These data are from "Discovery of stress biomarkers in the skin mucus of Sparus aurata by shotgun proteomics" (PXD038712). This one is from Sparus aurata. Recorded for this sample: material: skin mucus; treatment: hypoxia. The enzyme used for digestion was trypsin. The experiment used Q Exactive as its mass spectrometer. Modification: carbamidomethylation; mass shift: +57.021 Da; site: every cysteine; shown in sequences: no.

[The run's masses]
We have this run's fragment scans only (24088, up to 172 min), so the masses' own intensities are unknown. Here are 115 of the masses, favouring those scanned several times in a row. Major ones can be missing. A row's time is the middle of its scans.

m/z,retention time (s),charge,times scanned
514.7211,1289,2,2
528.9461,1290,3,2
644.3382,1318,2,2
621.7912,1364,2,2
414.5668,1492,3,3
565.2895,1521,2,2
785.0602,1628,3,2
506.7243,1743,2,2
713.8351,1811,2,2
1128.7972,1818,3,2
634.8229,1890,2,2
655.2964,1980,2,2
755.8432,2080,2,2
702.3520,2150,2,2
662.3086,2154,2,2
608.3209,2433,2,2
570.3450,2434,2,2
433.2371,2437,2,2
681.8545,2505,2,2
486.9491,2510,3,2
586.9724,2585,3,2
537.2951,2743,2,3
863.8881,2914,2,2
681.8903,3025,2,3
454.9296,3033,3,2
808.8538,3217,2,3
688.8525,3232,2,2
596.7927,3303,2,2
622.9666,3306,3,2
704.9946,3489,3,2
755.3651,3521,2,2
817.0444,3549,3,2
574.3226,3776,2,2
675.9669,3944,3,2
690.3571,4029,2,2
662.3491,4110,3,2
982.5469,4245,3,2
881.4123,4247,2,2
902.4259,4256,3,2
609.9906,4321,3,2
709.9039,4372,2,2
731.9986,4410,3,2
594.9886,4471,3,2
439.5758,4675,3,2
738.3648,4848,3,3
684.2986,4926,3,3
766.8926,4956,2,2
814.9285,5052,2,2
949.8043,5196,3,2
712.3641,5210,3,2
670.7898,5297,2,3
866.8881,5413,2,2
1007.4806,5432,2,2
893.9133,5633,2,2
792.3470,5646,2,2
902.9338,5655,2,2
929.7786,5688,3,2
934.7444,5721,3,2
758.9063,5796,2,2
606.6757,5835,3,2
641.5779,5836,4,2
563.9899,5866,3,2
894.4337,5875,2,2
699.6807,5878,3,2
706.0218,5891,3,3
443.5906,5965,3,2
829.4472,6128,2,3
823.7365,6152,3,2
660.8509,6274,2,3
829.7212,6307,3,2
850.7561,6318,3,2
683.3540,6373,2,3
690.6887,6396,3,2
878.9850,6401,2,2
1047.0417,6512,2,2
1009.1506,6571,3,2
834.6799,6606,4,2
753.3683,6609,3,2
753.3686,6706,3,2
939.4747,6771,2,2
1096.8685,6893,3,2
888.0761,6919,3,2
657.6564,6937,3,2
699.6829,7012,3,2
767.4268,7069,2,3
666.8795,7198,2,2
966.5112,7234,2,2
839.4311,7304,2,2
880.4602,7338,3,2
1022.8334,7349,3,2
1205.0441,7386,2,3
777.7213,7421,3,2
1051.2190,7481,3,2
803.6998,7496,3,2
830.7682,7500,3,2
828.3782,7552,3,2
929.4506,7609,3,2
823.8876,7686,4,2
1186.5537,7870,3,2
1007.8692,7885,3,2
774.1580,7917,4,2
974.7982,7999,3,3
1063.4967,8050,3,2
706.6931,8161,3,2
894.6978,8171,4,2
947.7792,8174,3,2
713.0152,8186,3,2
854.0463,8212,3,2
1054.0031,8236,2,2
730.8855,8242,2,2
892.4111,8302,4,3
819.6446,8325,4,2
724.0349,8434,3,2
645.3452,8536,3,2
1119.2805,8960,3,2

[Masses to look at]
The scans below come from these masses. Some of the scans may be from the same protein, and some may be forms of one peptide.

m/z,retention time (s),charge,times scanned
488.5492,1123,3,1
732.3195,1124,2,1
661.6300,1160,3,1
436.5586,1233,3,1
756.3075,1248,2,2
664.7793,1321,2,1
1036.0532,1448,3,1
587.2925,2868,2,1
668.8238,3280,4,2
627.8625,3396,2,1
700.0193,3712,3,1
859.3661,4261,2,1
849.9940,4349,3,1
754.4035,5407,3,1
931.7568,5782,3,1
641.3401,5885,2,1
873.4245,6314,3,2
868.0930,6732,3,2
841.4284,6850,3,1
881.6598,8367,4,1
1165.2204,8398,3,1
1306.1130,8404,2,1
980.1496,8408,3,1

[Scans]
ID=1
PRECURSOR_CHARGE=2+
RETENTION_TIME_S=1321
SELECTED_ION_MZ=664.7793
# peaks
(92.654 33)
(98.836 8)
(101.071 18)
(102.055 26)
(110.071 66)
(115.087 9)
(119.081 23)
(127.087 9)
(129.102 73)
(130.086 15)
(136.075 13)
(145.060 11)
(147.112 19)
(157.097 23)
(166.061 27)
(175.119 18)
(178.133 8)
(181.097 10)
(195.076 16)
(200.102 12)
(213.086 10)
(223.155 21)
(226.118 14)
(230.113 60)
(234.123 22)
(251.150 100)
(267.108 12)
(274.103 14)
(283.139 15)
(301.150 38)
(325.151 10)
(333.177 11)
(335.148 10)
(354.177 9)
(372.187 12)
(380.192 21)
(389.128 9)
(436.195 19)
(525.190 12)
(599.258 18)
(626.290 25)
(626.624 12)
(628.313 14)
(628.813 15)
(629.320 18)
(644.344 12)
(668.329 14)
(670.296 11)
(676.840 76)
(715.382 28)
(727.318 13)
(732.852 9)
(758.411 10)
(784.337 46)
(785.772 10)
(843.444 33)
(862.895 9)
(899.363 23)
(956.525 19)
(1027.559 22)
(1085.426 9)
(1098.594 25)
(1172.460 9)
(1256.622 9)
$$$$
Interpretation: GVSGEDGGAYTCR (confident, 99%)
Identified fragments: 102.055 (imm(E)); 129.102 (a2); 136.075 (imm(Y)); 157.097 (b2); 175.119 (y1); 226.118 (b3-H2O); 274.103 (int SGE); 283.139 (b4-H2O); 301.150 (b4); 335.148 (y2); 389.128 (int SGED); 436.195 (y3); 599.258 (y4); 670.296 (y5); 727.318 (y6); 784.337 (y7); 899.363 (y8); 1085.426 (y10); 1172.460 (y11)

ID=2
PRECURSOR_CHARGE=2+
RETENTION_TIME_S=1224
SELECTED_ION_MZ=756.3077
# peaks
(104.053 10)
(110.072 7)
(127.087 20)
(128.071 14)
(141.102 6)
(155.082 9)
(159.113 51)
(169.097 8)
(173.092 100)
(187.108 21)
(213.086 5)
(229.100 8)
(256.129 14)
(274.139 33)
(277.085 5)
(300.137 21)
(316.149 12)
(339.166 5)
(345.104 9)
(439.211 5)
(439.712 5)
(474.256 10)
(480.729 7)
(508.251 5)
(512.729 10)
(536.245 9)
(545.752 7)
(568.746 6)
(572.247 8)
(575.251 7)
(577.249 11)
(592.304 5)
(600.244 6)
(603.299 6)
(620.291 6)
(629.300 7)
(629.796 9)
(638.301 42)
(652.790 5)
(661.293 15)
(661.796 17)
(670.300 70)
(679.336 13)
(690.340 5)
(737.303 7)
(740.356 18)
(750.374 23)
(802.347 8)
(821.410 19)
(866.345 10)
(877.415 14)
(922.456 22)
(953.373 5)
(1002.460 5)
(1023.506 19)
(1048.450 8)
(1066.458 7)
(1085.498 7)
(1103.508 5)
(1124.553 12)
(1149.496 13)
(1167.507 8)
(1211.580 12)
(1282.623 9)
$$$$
Interpretation: TAASWEEETDGCR (fairly confident, 90%)
Identified fragments: 155.082 (b2-H2O); 173.092 (b2); 737.303 (y6); 866.345 (y7)

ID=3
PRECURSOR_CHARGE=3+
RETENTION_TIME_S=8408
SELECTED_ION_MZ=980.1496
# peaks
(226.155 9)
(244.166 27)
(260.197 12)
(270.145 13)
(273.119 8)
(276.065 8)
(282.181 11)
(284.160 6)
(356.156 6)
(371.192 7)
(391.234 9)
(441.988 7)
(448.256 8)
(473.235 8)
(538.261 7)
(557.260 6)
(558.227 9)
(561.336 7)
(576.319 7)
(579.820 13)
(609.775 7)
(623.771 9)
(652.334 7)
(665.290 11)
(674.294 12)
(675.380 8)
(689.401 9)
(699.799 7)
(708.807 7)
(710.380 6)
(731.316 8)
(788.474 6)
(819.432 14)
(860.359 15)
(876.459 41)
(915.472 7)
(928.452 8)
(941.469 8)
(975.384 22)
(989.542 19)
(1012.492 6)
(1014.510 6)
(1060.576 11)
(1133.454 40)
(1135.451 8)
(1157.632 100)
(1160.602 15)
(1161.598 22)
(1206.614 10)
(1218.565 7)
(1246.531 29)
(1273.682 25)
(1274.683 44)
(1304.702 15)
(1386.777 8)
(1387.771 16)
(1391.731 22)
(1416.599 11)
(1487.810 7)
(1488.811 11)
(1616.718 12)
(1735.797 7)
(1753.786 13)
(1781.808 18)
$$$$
Interpretation: DCLDRAEDTGLTSISFPAIGSGNLGFPK (confident, 99%)
Identified fragments: 226.155 (y2-H2O); 244.166 (y2); 276.065 (b2); 282.181 (int PAI); 391.234 (y3); 448.256 (y4); 558.227 (b10-H2O++); 561.336 (y5); 623.771 (b11++); 665.290 (b12-H2O++); 674.294 (b12++); 675.380 (y6); 708.807 (b13-H2O++); 731.316 (b6); 819.432 (y8); 860.359 (b7); 876.459 (y9); 975.384 (b8); 989.542 (y10); 1060.576 (y11); 1133.454 (b10); 1157.632 (y12); 1246.531 (b11); 1304.702 (y13); 1391.731 (y14); 1416.599 (b13-H2O); 1616.718 (b15-H2O); 1781.808 (b16)

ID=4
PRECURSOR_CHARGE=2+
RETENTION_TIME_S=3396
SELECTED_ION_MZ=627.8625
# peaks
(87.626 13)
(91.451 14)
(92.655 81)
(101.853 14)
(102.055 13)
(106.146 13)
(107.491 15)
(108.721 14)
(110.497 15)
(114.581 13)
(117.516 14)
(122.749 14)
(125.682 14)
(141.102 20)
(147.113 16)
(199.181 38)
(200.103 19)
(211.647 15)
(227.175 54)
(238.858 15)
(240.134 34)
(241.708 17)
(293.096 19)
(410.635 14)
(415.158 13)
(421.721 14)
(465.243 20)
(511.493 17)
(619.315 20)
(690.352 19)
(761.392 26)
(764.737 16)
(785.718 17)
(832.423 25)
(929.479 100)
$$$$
Interpretation: LLVPAAASVSGNR (confident, 99%)
Identified fragments: 199.181 (a2); 227.175 (b2); 240.134 (int PAA); 465.243 (y10++); 619.315 (y6); 690.352 (y7); 761.392 (y8); 832.423 (y9); 929.479 (y10)

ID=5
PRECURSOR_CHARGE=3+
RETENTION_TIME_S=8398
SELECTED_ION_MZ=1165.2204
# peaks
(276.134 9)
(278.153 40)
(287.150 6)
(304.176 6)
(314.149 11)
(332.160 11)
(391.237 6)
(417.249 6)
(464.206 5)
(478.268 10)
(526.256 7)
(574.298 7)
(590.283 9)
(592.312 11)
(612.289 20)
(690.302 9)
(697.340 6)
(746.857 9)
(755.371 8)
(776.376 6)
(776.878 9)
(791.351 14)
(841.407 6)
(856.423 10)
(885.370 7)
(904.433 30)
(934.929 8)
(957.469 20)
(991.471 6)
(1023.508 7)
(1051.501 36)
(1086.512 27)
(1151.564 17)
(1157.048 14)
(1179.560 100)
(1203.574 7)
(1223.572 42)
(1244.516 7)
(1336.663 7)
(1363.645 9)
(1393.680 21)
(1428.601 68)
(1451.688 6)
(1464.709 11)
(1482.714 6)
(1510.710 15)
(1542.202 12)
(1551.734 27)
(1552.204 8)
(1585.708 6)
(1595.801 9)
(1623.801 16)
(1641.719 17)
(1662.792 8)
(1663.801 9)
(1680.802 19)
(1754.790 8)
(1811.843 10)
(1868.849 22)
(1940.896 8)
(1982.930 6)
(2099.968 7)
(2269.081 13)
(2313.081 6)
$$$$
Interpretation: FRCPETVFQP[+15.9949]SFIGMESAGIHETTYNSIMK (tentative, 50%); FRCPETVFQPSFIGM[+15.9949]ESAGIHETTYNSIMK (doubtful, 25%); FRCP[+15.9949]ETVFQPSFIGMESAGIHETTYNSIMK (doubtful, 15%)
Identified fragments, assuming the first: 276.134 (int FQ); 278.153 (y2); 287.150 (b2-NH3); 304.176 (b2); 391.237 (y3); 464.206 (b3); 478.268 (y4); 574.298 (y5-H2O); 592.312 (y5); 612.289 (y10++); 690.302 (b5); 697.340 (y12++); 755.371 (y6); 776.376 (y14++); 776.878 (y14++ 13C); 791.351 (b6); 856.423 (y7); 934.929 (y17++); 957.469 (y8); 991.471 (y18++); 1086.512 (y9); 1223.572 (y10); 1336.663 (y11); 1393.680 (y12); 1464.709 (y13); 1551.734 (y14); 1552.204 (b27++); 1680.802 (y15); 1811.843 (y16); 1868.849 (y17)

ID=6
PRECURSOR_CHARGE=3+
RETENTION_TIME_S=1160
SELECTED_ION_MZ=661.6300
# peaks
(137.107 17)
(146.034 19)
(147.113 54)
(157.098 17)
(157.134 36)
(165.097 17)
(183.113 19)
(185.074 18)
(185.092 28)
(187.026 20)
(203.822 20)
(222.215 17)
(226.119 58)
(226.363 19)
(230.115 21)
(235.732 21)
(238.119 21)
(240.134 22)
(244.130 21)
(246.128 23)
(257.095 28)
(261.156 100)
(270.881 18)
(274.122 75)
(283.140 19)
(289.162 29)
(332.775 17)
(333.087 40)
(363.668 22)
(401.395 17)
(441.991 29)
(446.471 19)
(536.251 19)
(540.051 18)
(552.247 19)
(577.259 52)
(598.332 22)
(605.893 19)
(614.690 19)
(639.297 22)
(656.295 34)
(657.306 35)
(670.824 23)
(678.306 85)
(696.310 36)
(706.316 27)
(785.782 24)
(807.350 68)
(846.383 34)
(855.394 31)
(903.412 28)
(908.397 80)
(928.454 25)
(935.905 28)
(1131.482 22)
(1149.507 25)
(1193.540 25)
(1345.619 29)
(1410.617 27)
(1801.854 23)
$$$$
Interpretation: LCGDKPVGTM[+15.9949]TETSNDNK (fairly confident, 90%)
Identified fragments: 147.113 (y1); 244.130 (y2-NH3); 246.128 (a2); 261.156 (y2); 274.122 (b2); 333.087 (int CGD); 577.259 (y5); 678.306 (y6); 696.310 (y13-H2O++); 807.350 (y7); 846.383 (y16-H2O++); 855.394 (y16++); 908.397 (y8); 928.454 (b9); 1149.507 (y11-CH4SO); 1345.619 (y13-CH4SO)

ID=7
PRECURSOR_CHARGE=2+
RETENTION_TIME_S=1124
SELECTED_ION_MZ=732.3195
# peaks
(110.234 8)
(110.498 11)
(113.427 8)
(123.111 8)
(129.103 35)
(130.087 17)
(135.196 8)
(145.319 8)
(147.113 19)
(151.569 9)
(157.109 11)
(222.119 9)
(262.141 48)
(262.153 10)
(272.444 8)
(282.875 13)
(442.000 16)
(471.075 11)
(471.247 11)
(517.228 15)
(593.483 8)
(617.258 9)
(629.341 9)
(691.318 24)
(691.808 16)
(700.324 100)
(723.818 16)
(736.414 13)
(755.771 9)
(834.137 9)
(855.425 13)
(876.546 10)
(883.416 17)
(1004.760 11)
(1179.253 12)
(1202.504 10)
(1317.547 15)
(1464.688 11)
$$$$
Interpretation: RPIEEEEGM[+15.9949]DDK (fairly confident, 90%)
Identified fragments: 129.103 (y1-H2O); 130.087 (y1-NH3); 147.113 (y1); 262.141 (y2); 517.228 (y5-CH4SO); 700.324 (precursor-CH4SO++); 855.425 (a7); 883.416 (b7); 1202.504 (b10)

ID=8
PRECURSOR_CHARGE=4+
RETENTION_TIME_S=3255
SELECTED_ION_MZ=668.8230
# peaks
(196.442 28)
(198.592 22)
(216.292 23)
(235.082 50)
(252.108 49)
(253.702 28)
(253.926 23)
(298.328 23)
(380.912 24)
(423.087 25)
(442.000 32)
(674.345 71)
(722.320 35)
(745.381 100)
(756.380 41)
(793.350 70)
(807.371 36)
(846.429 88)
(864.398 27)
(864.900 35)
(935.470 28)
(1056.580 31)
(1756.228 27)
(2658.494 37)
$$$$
Interpretation: NHGGPTDAERHVGDLGNVTAGADNVAK (fairly confident, 90%)
Identified fragments: 235.082 (b2-NH3); 252.108 (b2); 674.345 (y7); 722.320 (b14++); 745.381 (y8); 807.371 (b16++); 846.429 (y9); 864.398 (b17++); 864.900 (b17++ 13C)

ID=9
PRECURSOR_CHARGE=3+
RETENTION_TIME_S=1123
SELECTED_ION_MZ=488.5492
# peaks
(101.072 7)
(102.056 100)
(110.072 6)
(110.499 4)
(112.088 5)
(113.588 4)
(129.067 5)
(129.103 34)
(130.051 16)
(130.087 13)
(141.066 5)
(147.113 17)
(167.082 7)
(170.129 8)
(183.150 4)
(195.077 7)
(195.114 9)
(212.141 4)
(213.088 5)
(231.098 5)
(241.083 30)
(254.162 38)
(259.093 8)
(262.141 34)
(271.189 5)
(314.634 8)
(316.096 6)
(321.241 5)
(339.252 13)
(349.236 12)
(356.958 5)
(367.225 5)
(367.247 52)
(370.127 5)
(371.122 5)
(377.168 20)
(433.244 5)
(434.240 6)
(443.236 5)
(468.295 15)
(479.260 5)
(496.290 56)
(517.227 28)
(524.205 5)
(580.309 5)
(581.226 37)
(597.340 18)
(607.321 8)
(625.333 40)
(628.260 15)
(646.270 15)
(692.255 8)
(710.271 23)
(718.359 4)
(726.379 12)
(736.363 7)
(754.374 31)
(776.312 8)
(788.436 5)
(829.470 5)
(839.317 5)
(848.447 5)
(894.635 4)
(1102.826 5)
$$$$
Interpretation: RPIEEEEGM[+15.9949]DDK (confident, 99%)
Identified fragments: 102.056 (imm(E)); 112.088 (imm(R-NH3)); 129.103 (y1-H2O); 130.087 (y1-NH3); 147.113 (y1); 231.098 (int EE-CO); 241.083 (int EE-H2O); 254.162 (b2); 259.093 (int EE); 262.141 (y2); 339.252 (a3); 349.236 (b3-H2O); 367.247 (b3); 377.168 (y3); 468.295 (a4); 479.260 (b4-NH3); 496.290 (b4); 517.227 (y5-CH4SO); 524.205 (y4); 581.226 (y5); 597.340 (a5); 607.321 (b5-H2O); 625.333 (b5); 646.270 (y6-CH4SO); 692.255 (y6-H2O); 710.271 (y6); 726.379 (a6); 736.363 (b6-H2O); 754.374 (b6); 839.317 (y7)

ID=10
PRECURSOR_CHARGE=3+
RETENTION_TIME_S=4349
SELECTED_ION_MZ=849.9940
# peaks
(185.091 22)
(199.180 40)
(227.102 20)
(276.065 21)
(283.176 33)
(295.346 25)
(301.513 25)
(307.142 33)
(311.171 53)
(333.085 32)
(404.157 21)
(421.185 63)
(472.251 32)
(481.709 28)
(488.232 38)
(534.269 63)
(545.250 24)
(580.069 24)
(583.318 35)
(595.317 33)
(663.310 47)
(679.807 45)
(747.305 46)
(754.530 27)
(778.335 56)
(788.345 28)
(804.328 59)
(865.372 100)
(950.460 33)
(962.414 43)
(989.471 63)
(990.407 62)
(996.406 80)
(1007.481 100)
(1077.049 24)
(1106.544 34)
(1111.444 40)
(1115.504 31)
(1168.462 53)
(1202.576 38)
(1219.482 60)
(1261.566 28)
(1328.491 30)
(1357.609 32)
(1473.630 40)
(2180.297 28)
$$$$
Interpretation: SDLRCDGWNDCGDMSDELNCK with an M+1 precursor (confident, 99%)
Identified fragments: 276.065 (int CD); 307.142 (y2); 333.085 (int CDG); 404.157 (y3-NH3); 421.185 (y3); 472.251 (b4); 534.269 (y4); 545.250 (int DLRC); 663.310 (y5); 747.305 (b6); 778.335 (y6); 804.328 (b7); 865.372 (y7); 962.414 (a8); 990.407 (b8); 996.406 (y8); 1111.444 (y9); 1168.462 (y10); 1219.482 (b10); 1328.491 (y11)

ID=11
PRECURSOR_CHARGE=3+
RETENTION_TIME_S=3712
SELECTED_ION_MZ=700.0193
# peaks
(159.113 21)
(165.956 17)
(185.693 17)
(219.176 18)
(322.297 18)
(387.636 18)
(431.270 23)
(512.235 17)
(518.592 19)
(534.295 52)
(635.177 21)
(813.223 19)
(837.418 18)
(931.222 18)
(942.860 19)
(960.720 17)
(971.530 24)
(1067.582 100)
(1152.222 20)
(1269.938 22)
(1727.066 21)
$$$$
Interpretation: AATGDSLSVNDPPDVLDRQK (tentative, 60%)
Identified fragments: 431.270 (y3); 534.295 (y9++); 1067.582 (y9)

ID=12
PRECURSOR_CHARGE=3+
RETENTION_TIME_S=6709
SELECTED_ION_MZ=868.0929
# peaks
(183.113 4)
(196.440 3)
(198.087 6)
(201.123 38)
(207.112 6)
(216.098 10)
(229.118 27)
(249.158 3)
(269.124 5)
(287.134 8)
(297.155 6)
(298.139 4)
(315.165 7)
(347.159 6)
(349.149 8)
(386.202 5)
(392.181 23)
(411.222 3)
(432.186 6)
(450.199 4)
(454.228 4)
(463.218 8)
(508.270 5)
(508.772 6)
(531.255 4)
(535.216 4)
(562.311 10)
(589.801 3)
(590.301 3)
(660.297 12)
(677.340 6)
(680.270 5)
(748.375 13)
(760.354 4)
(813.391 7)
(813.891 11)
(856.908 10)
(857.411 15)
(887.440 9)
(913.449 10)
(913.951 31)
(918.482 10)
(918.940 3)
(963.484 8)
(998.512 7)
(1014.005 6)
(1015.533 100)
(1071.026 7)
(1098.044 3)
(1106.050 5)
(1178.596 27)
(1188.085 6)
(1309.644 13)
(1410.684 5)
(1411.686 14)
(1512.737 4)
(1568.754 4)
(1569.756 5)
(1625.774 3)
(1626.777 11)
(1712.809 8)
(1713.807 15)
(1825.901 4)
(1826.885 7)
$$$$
Interpretation: DLYANTVLSGGTTMYPGIADRMQK (confident, 99%)
Identified fragments: 198.087 (int NT-H2O); 201.123 (a2); 216.098 (int NT); 229.118 (b2); 269.124 (int ANT-H2O); 287.134 (int ANT); 297.155 (int NTV-H2O); 315.165 (int NTV); 349.149 (int YAN); 386.202 (int ANTV); 392.181 (b3); 450.199 (int YANT); 454.228 (int PGIAD); 463.218 (b4); 508.270 (y9++); 508.772 (y9++ 13C); 562.311 (y4); 589.801 (y10++); 590.301 (y10++ 13C); 660.297 (b6-H2O); 677.340 (y5); 748.375 (y6); 760.354 (b7-NH3); 813.391 (y15++); 813.891 (y15++ 13C); 856.908 (y16++); 857.411 (y16++ 13C); 913.449 (y17++); 918.482 (y8); 998.512 (y9-NH3); 1015.533 (y9); 1106.050 (y21++); 1178.596 (y10); 1309.644 (y11); 1410.684 (y12); 1568.754 (y14); 1569.756 (y14 13C); 1625.774 (y15); 1712.809 (y16); 1713.807 (y16 13C); 1825.901 (y17)

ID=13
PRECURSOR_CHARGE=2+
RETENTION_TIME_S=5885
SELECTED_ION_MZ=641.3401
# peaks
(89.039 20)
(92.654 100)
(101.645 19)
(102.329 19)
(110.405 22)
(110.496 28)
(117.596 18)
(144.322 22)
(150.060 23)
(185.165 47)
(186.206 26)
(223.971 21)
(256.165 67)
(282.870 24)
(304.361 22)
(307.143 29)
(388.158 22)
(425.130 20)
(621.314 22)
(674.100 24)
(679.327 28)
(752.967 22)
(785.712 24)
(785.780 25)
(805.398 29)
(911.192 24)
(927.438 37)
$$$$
Interpretation: AALVFTCLVCK (fairly confident, 90%)
Identified fragments: 256.165 (b3); 307.143 (y2); 679.327 (y5); 927.438 (y7)

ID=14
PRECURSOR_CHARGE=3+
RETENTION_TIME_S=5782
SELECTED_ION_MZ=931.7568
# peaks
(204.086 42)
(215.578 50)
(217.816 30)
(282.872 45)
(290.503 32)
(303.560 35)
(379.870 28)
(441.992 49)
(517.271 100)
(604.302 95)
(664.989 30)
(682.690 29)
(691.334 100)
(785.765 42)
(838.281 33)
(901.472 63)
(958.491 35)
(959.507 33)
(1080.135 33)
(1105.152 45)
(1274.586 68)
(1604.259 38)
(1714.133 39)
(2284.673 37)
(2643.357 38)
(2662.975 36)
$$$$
Interpretation: MLCAGVLSGGVDACQGDSGGPLSSPSGTR (tentative, 60%)
Identified fragments: 517.271 (y5); 604.302 (y6); 691.334 (y7); 901.472 (y9); 958.491 (y10); 1274.586 (y14)

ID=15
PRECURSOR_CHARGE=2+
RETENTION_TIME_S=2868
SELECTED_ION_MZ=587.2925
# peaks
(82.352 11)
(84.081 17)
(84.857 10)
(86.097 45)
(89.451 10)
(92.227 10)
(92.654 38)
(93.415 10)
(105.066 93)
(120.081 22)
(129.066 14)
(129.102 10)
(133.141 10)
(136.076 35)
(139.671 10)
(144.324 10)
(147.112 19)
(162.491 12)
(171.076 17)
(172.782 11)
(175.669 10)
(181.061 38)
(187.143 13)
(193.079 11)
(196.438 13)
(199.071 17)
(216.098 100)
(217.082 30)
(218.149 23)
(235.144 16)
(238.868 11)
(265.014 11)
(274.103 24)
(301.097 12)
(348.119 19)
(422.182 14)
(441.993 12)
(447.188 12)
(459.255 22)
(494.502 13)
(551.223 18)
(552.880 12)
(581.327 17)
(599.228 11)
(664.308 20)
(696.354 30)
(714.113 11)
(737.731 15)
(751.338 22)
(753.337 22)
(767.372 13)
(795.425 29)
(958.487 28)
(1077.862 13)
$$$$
Interpretation: SQYVDYSIAK (confident, 99%)
Identified fragments: 84.081 (imm(K-NH3)); 86.097 (imm(L/I)); 129.102 (y1-H2O); 136.076 (imm(Y)); 147.112 (y1); 199.071 (b2-NH3); 216.098 (b2); 218.149 (y2); 581.327 (y5); 696.354 (y6); 795.425 (y7); 958.487 (y8)

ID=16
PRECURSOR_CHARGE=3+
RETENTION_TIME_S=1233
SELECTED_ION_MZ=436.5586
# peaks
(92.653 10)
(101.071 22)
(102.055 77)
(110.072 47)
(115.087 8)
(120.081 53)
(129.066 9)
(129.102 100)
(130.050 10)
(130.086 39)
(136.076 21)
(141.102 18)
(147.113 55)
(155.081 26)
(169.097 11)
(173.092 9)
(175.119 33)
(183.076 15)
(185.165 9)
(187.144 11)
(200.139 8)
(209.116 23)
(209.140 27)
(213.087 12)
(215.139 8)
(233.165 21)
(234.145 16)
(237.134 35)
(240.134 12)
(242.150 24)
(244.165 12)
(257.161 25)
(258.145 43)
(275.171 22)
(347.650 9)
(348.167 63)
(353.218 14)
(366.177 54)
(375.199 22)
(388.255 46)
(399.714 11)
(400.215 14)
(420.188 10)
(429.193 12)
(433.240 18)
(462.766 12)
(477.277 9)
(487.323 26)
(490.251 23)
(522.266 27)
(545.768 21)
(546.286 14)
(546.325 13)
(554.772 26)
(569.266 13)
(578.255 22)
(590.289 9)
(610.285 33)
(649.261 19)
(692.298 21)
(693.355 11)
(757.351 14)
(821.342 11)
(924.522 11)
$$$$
Interpretation: HVEPDNEVIQK (confident, 99%)
Identified fragments: 101.071 (imm(Q)); 102.055 (imm(E)); 110.072 (imm(H)); 129.102 (y1-H2O); 130.086 (y1-NH3); 147.113 (y1); 209.140 (a2); 237.134 (b2); 244.165 (y4++); 257.161 (y2-H2O); 258.145 (y2-NH3); 275.171 (y2); 348.167 (b3-H2O); 366.177 (b3); 388.255 (y3); 487.323 (y4); 578.255 (b5); 692.298 (b6); 821.342 (b7)

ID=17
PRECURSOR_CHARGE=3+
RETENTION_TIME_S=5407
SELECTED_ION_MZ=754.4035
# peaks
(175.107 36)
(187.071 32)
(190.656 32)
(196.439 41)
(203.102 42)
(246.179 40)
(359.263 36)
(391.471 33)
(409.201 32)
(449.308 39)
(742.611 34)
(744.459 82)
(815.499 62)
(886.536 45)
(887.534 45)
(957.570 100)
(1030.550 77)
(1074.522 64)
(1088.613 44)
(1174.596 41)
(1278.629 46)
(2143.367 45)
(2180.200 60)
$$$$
Interpretation: TTGESVRTQNVMAAASIANIVK (fairly confident, 90%)
Identified fragments: 175.107 (a2); 187.071 (int GE); 203.102 (b2); 246.179 (y2); 359.263 (y3); 744.459 (y7); 815.499 (y8); 886.536 (y9); 887.534 (y9 13C); 957.570 (y10); 1074.522 (b10); 1088.613 (y11)

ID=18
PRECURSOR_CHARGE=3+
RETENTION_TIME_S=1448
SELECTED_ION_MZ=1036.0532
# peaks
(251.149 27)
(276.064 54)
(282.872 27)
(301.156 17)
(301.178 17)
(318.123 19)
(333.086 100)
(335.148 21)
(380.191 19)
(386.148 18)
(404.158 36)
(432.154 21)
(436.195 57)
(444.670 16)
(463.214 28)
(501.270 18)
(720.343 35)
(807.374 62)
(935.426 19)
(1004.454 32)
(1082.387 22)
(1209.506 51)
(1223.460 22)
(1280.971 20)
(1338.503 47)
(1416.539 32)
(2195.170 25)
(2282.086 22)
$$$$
Interpretation: CDGVDDCGDRTDEQNCGGCQSGQVTCR (fairly confident, 90%)
Identified fragments: 276.064 (b2); 318.123 (y2-NH3); 333.086 (b3); 335.148 (y2); 404.158 (a4); 432.154 (b4); 436.195 (y3); 720.343 (y6); 807.374 (y7); 935.426 (y8); 1209.506 (y11)

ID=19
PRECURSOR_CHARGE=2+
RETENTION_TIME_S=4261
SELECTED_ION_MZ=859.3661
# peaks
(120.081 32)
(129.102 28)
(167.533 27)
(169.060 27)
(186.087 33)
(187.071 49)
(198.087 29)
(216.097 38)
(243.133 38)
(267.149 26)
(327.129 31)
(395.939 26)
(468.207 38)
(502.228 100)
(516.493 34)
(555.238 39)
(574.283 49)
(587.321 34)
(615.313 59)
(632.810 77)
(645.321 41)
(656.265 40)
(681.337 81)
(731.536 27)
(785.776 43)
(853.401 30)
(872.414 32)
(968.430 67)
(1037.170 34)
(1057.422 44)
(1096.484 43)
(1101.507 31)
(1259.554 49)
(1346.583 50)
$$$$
Interpretation: EGGQSYQDAVQSGALEG, carrying a sodium ion in place of a proton (+21.982 Da) at an undetermined site (fairly confident, 90%)
Identified fragments: 169.060 (b2-H2O); 187.071 (b2); 216.097 (a3); 468.207 (y5); 555.238 (y6); 853.401 (y9); 968.430 (y10); 1096.484 (y11); 1259.554 (y12); 1346.583 (y13)

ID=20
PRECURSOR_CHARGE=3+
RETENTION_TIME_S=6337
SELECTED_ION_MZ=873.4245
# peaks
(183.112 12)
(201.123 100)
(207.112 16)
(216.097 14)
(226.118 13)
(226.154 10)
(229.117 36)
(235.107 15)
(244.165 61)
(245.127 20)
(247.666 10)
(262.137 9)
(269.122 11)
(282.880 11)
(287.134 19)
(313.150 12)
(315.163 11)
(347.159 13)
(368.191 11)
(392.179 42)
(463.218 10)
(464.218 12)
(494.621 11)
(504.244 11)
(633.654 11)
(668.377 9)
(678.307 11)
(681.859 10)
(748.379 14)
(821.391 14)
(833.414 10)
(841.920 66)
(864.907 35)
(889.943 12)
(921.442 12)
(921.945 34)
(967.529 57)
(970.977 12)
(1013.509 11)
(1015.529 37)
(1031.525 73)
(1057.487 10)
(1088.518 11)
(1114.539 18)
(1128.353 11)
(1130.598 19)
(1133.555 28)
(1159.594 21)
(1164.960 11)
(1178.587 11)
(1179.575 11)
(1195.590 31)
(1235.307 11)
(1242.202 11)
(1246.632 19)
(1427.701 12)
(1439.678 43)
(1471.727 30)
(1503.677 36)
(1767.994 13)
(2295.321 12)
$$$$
Relative to scan 12, the neutral mass is about 15.99 Da heavier. Recurring here: that scan's b2, b3, b4, y6, y9 and y10. Moved by the same mass, divided by the ion's charge: that scan's y15++ to 821.391, y16++ to 864.907, y17++ to 921.442.
Interpretation: DLYANTVLSGGTTM[+15.9949]YPGIADRMQK (fairly confident, 90%)
Identified fragments: 201.123 (a2); 216.097 (int GGT); 229.117 (b2); 269.122 (int ANT-H2O); 287.134 (int ANT); 315.163 (int NTV); 392.179 (b3); 463.218 (b4); 678.307 (b6); 748.379 (y6); 821.391 (y15++); 864.907 (y16++); 921.442 (y17++); 970.977 (y18++); 1015.529 (y9); 1178.587 (y10); 1195.590 (y22++)

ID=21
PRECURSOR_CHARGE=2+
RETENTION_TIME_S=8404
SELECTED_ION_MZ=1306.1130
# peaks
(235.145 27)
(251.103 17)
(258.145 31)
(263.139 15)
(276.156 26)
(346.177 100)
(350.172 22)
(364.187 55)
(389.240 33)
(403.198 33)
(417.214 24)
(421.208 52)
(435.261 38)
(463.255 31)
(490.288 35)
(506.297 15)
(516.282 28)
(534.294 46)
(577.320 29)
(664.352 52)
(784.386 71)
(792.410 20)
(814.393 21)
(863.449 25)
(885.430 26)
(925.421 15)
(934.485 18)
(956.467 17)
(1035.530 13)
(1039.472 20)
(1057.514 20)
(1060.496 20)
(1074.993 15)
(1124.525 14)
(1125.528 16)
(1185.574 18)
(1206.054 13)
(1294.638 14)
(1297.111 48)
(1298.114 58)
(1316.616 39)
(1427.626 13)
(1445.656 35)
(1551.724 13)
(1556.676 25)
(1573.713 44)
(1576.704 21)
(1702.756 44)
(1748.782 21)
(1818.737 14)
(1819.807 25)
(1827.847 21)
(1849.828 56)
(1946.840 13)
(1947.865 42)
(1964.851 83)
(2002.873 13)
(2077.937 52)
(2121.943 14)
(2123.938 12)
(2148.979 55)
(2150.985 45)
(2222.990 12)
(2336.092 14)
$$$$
Interpretation: LSYVALDFEQEMQTAAQSSTLEK + a sodium ion in place of a proton (+21.982 Da) (site open) (fairly confident, 90%)
Identified fragments: 235.145 (int YV-CO); 251.103 (int SY); 258.145 (y2-H2O); 263.139 (int YV); 276.156 (y2); 346.177 (b3-H2O); 350.172 (int SYV); 364.187 (b3); 389.240 (y3); 421.208 (int SYVA); 435.261 (a4); 463.255 (b4); 490.288 (y4); 506.297 (a5); 516.282 (b5-H2O); 534.294 (b5); 577.320 (y5); 664.352 (y6); 792.410 (y7); 863.449 (y8); 925.421 (y16++); 934.485 (y9); 1035.530 (y10); 1039.472 (y18++); 1060.496 (b9); 1074.993 (y19++); 1124.525 (y20++); 1206.054 (y21++); 1294.638 (y12); 1297.111 (precursor-H2O++); 1551.724 (y14); 1576.704 (b13); 1702.756 (y15); 1748.782 (b15); 1819.807 (b16); 1849.828 (y16); 1946.840 (y17-H2O); 1947.865 (b17); 1964.851 (y17); 2077.937 (y18); 2121.943 (b19); 2148.979 (y19); 2222.990 (b20); 2336.092 (b21)

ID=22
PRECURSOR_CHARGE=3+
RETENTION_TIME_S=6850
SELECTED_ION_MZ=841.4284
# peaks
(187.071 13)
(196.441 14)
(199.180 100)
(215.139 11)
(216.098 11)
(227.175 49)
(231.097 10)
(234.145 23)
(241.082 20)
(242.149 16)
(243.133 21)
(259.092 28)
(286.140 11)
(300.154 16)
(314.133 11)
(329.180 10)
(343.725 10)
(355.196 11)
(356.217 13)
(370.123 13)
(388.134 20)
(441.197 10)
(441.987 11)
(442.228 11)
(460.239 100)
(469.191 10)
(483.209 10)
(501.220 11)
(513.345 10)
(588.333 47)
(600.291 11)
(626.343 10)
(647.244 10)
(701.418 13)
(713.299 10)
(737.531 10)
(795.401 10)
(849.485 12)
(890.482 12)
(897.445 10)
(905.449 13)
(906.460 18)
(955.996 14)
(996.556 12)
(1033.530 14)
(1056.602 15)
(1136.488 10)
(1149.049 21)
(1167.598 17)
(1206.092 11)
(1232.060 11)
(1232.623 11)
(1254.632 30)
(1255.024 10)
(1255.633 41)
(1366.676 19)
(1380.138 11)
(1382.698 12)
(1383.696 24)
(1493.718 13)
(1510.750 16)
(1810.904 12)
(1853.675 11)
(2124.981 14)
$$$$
Interpretation: ILEEEVGEIQQSGDFFIKPESK (confident, 99%)
Identified fragments: 187.071 (int GE); 199.180 (a2); 215.139 (int LE-CO); 216.098 (int QS); 227.175 (b2); 231.097 (int EE-CO); 234.145 (y2); 241.082 (int EE-H2O); 242.149 (int IQ); 243.133 (int LE); 259.092 (int EE); 286.140 (int EVG); 300.154 (int GEI); 314.133 (int PES); 355.196 (int KPE); 356.217 (b3); 370.123 (int EEE-H2O); 388.134 (int EEE); 442.228 (y4-H2O); 460.239 (y4); 501.220 (int LEEE); 588.333 (y5); 701.418 (y6); 905.449 (y16++); 1167.598 (y10); 1254.632 (y11); 1255.633 (y11 13C); 1382.698 (y12); 1493.718 (y13-NH3); 1510.750 (y13)

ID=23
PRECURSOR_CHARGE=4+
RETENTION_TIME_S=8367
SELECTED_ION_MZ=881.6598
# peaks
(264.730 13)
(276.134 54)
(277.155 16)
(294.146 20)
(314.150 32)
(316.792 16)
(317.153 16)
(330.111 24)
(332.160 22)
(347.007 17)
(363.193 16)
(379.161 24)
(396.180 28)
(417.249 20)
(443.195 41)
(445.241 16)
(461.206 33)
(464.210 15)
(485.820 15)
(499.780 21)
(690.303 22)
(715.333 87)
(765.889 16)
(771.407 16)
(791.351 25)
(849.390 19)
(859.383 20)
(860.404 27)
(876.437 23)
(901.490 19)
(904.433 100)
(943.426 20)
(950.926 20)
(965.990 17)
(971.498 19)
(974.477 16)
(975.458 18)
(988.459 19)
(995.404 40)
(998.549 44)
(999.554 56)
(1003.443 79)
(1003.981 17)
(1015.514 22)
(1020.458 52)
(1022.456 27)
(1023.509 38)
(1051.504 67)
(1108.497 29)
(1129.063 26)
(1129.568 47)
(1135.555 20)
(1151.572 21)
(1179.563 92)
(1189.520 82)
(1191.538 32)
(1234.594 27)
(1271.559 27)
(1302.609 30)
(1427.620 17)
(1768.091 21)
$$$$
Interpretation: FRCPETLFQPSFIGM[+15.9949]ESAGIHETTYNSIM[+15.9949]K (fairly confident, 90%)
Identified fragments: 294.146 (y2); 314.150 (int PSF-H2O); 332.160 (int PSF); 379.161 (int TYN); 396.180 (b6++); 464.210 (b3); 690.303 (b5); 791.351 (b6); 876.437 (a7); 904.433 (b7); 950.926 (y17++); 988.459 (y26+++); 1023.509 (a8); 1051.504 (b8); 1151.572 (a9); 1179.563 (b9)

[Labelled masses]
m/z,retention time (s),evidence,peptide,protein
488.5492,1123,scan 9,RPIEEEEGM[+15.9949]DDK,ILF3
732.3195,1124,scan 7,RPIEEEEGM[+15.9949]DDK,ILF3
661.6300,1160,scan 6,LCGDKPVGTM[+15.9949]TETSNDNK,st14a
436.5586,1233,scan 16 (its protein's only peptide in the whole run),HVEPDNEVIQK,HAGH (rests on one peptide)
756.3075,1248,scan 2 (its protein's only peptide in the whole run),TAASWEEETDGCR,card9 (rests on one peptide)
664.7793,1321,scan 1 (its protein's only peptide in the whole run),GVSGEDGGAYTCR,ptgfrnb (rests on one peptide)
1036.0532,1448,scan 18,CDGVDDCGDRTDEQNCGGCQSGQVTCR,st14a
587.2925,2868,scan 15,SQYVDYSIAK,dkc1
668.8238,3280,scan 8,NHGGPTDAERHVGDLGNVTAGADNVAK,Cu-Zn-SOD
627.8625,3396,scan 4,LLVPAAASVSGNR,ptdss1b
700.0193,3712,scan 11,AATGDSLSVNDPPDVLDRQK (uncertain),"ILF3, if the peptide is right"
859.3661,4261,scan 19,EGGQSYQDAVQSGALEG with a sodium ion in place of a proton (+21.982 Da); the site is not settled,TCP1
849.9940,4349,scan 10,SDLRCDGWNDCGDMSDELNCK with an M+1 precursor,st14a
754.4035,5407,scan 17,TTGESVRTQNVMAAASIANIVK,TCP1
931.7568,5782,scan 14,MLCAGVLSGGVDACQGDSGGPLSSPSGTR (uncertain),"st14a, if the peptide is right"
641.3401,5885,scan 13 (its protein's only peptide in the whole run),AALVFTCLVCK,znf706 (rests on one peptide)
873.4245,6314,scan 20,DLYANTVLSGGTTM[+15.9949]YPGIADRMQK,"Actin, non-muscle 6.2 (A0A671UDE5)"
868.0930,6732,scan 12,DLYANTVLSGGTTMYPGIADRMQK,"Actin, non-muscle 6.2 (A0A671UDE5)"
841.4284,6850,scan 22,ILEEEVGEIQQSGDFFIKPESK,dkc1
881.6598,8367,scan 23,FRCPETLFQPSFIGM[+15.9949]ESAGIHETTYNSIM[+15.9949]K,"Actin, non-muscle 6.2 (A0A671UDE5)"
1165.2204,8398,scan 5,FRCPETVFQP[+15.9949]SFIGMESAGIHETTYNSIMK (site uncertain),"a variant or close relative of Actin, non-muscle 6.2 (A0A671UDE5)"
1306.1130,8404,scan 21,LSYVALDFEQEMQTAAQSSTLEK with a sodium ion in place of a proton (+21.982 Da) (unlocalised),"Actin, non-muscle 6.2 (A0A671UDE5)"
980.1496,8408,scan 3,DCLDRAEDTGLTSISFPAIGSGNLGFPK,parp14rs1 (or a close relative)

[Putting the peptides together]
- Scans 5, 12, 20, 21 and 23: 4 peptides of Actin, non-muscle 6.2 (LOC115581364, A0A671UDE5) or of its close relatives.
- Scans 6, 10 and 18: 3 peptides of Suppressor of tumorigenicity 14 protein homolog (st14a, A0A671XMG9). These scans cover residues 403-420, 463-483 and 503-529 of its 848 residues. Scan 14 may belong here too.
- Scans 15 and 22: 2 peptides of H/ACA ribonucleoprotein complex subunit DKC1 (dkc1, A0A671YGE6). These scans cover residues 45-66 and 437-446 of its 539 residues.
- Scans 17 and 19: 2 peptides of T-complex protein 1 subunit alpha (TCP1, A0A671UZ95). These scans cover residues 15-36 and 542-558 of its 558 residues.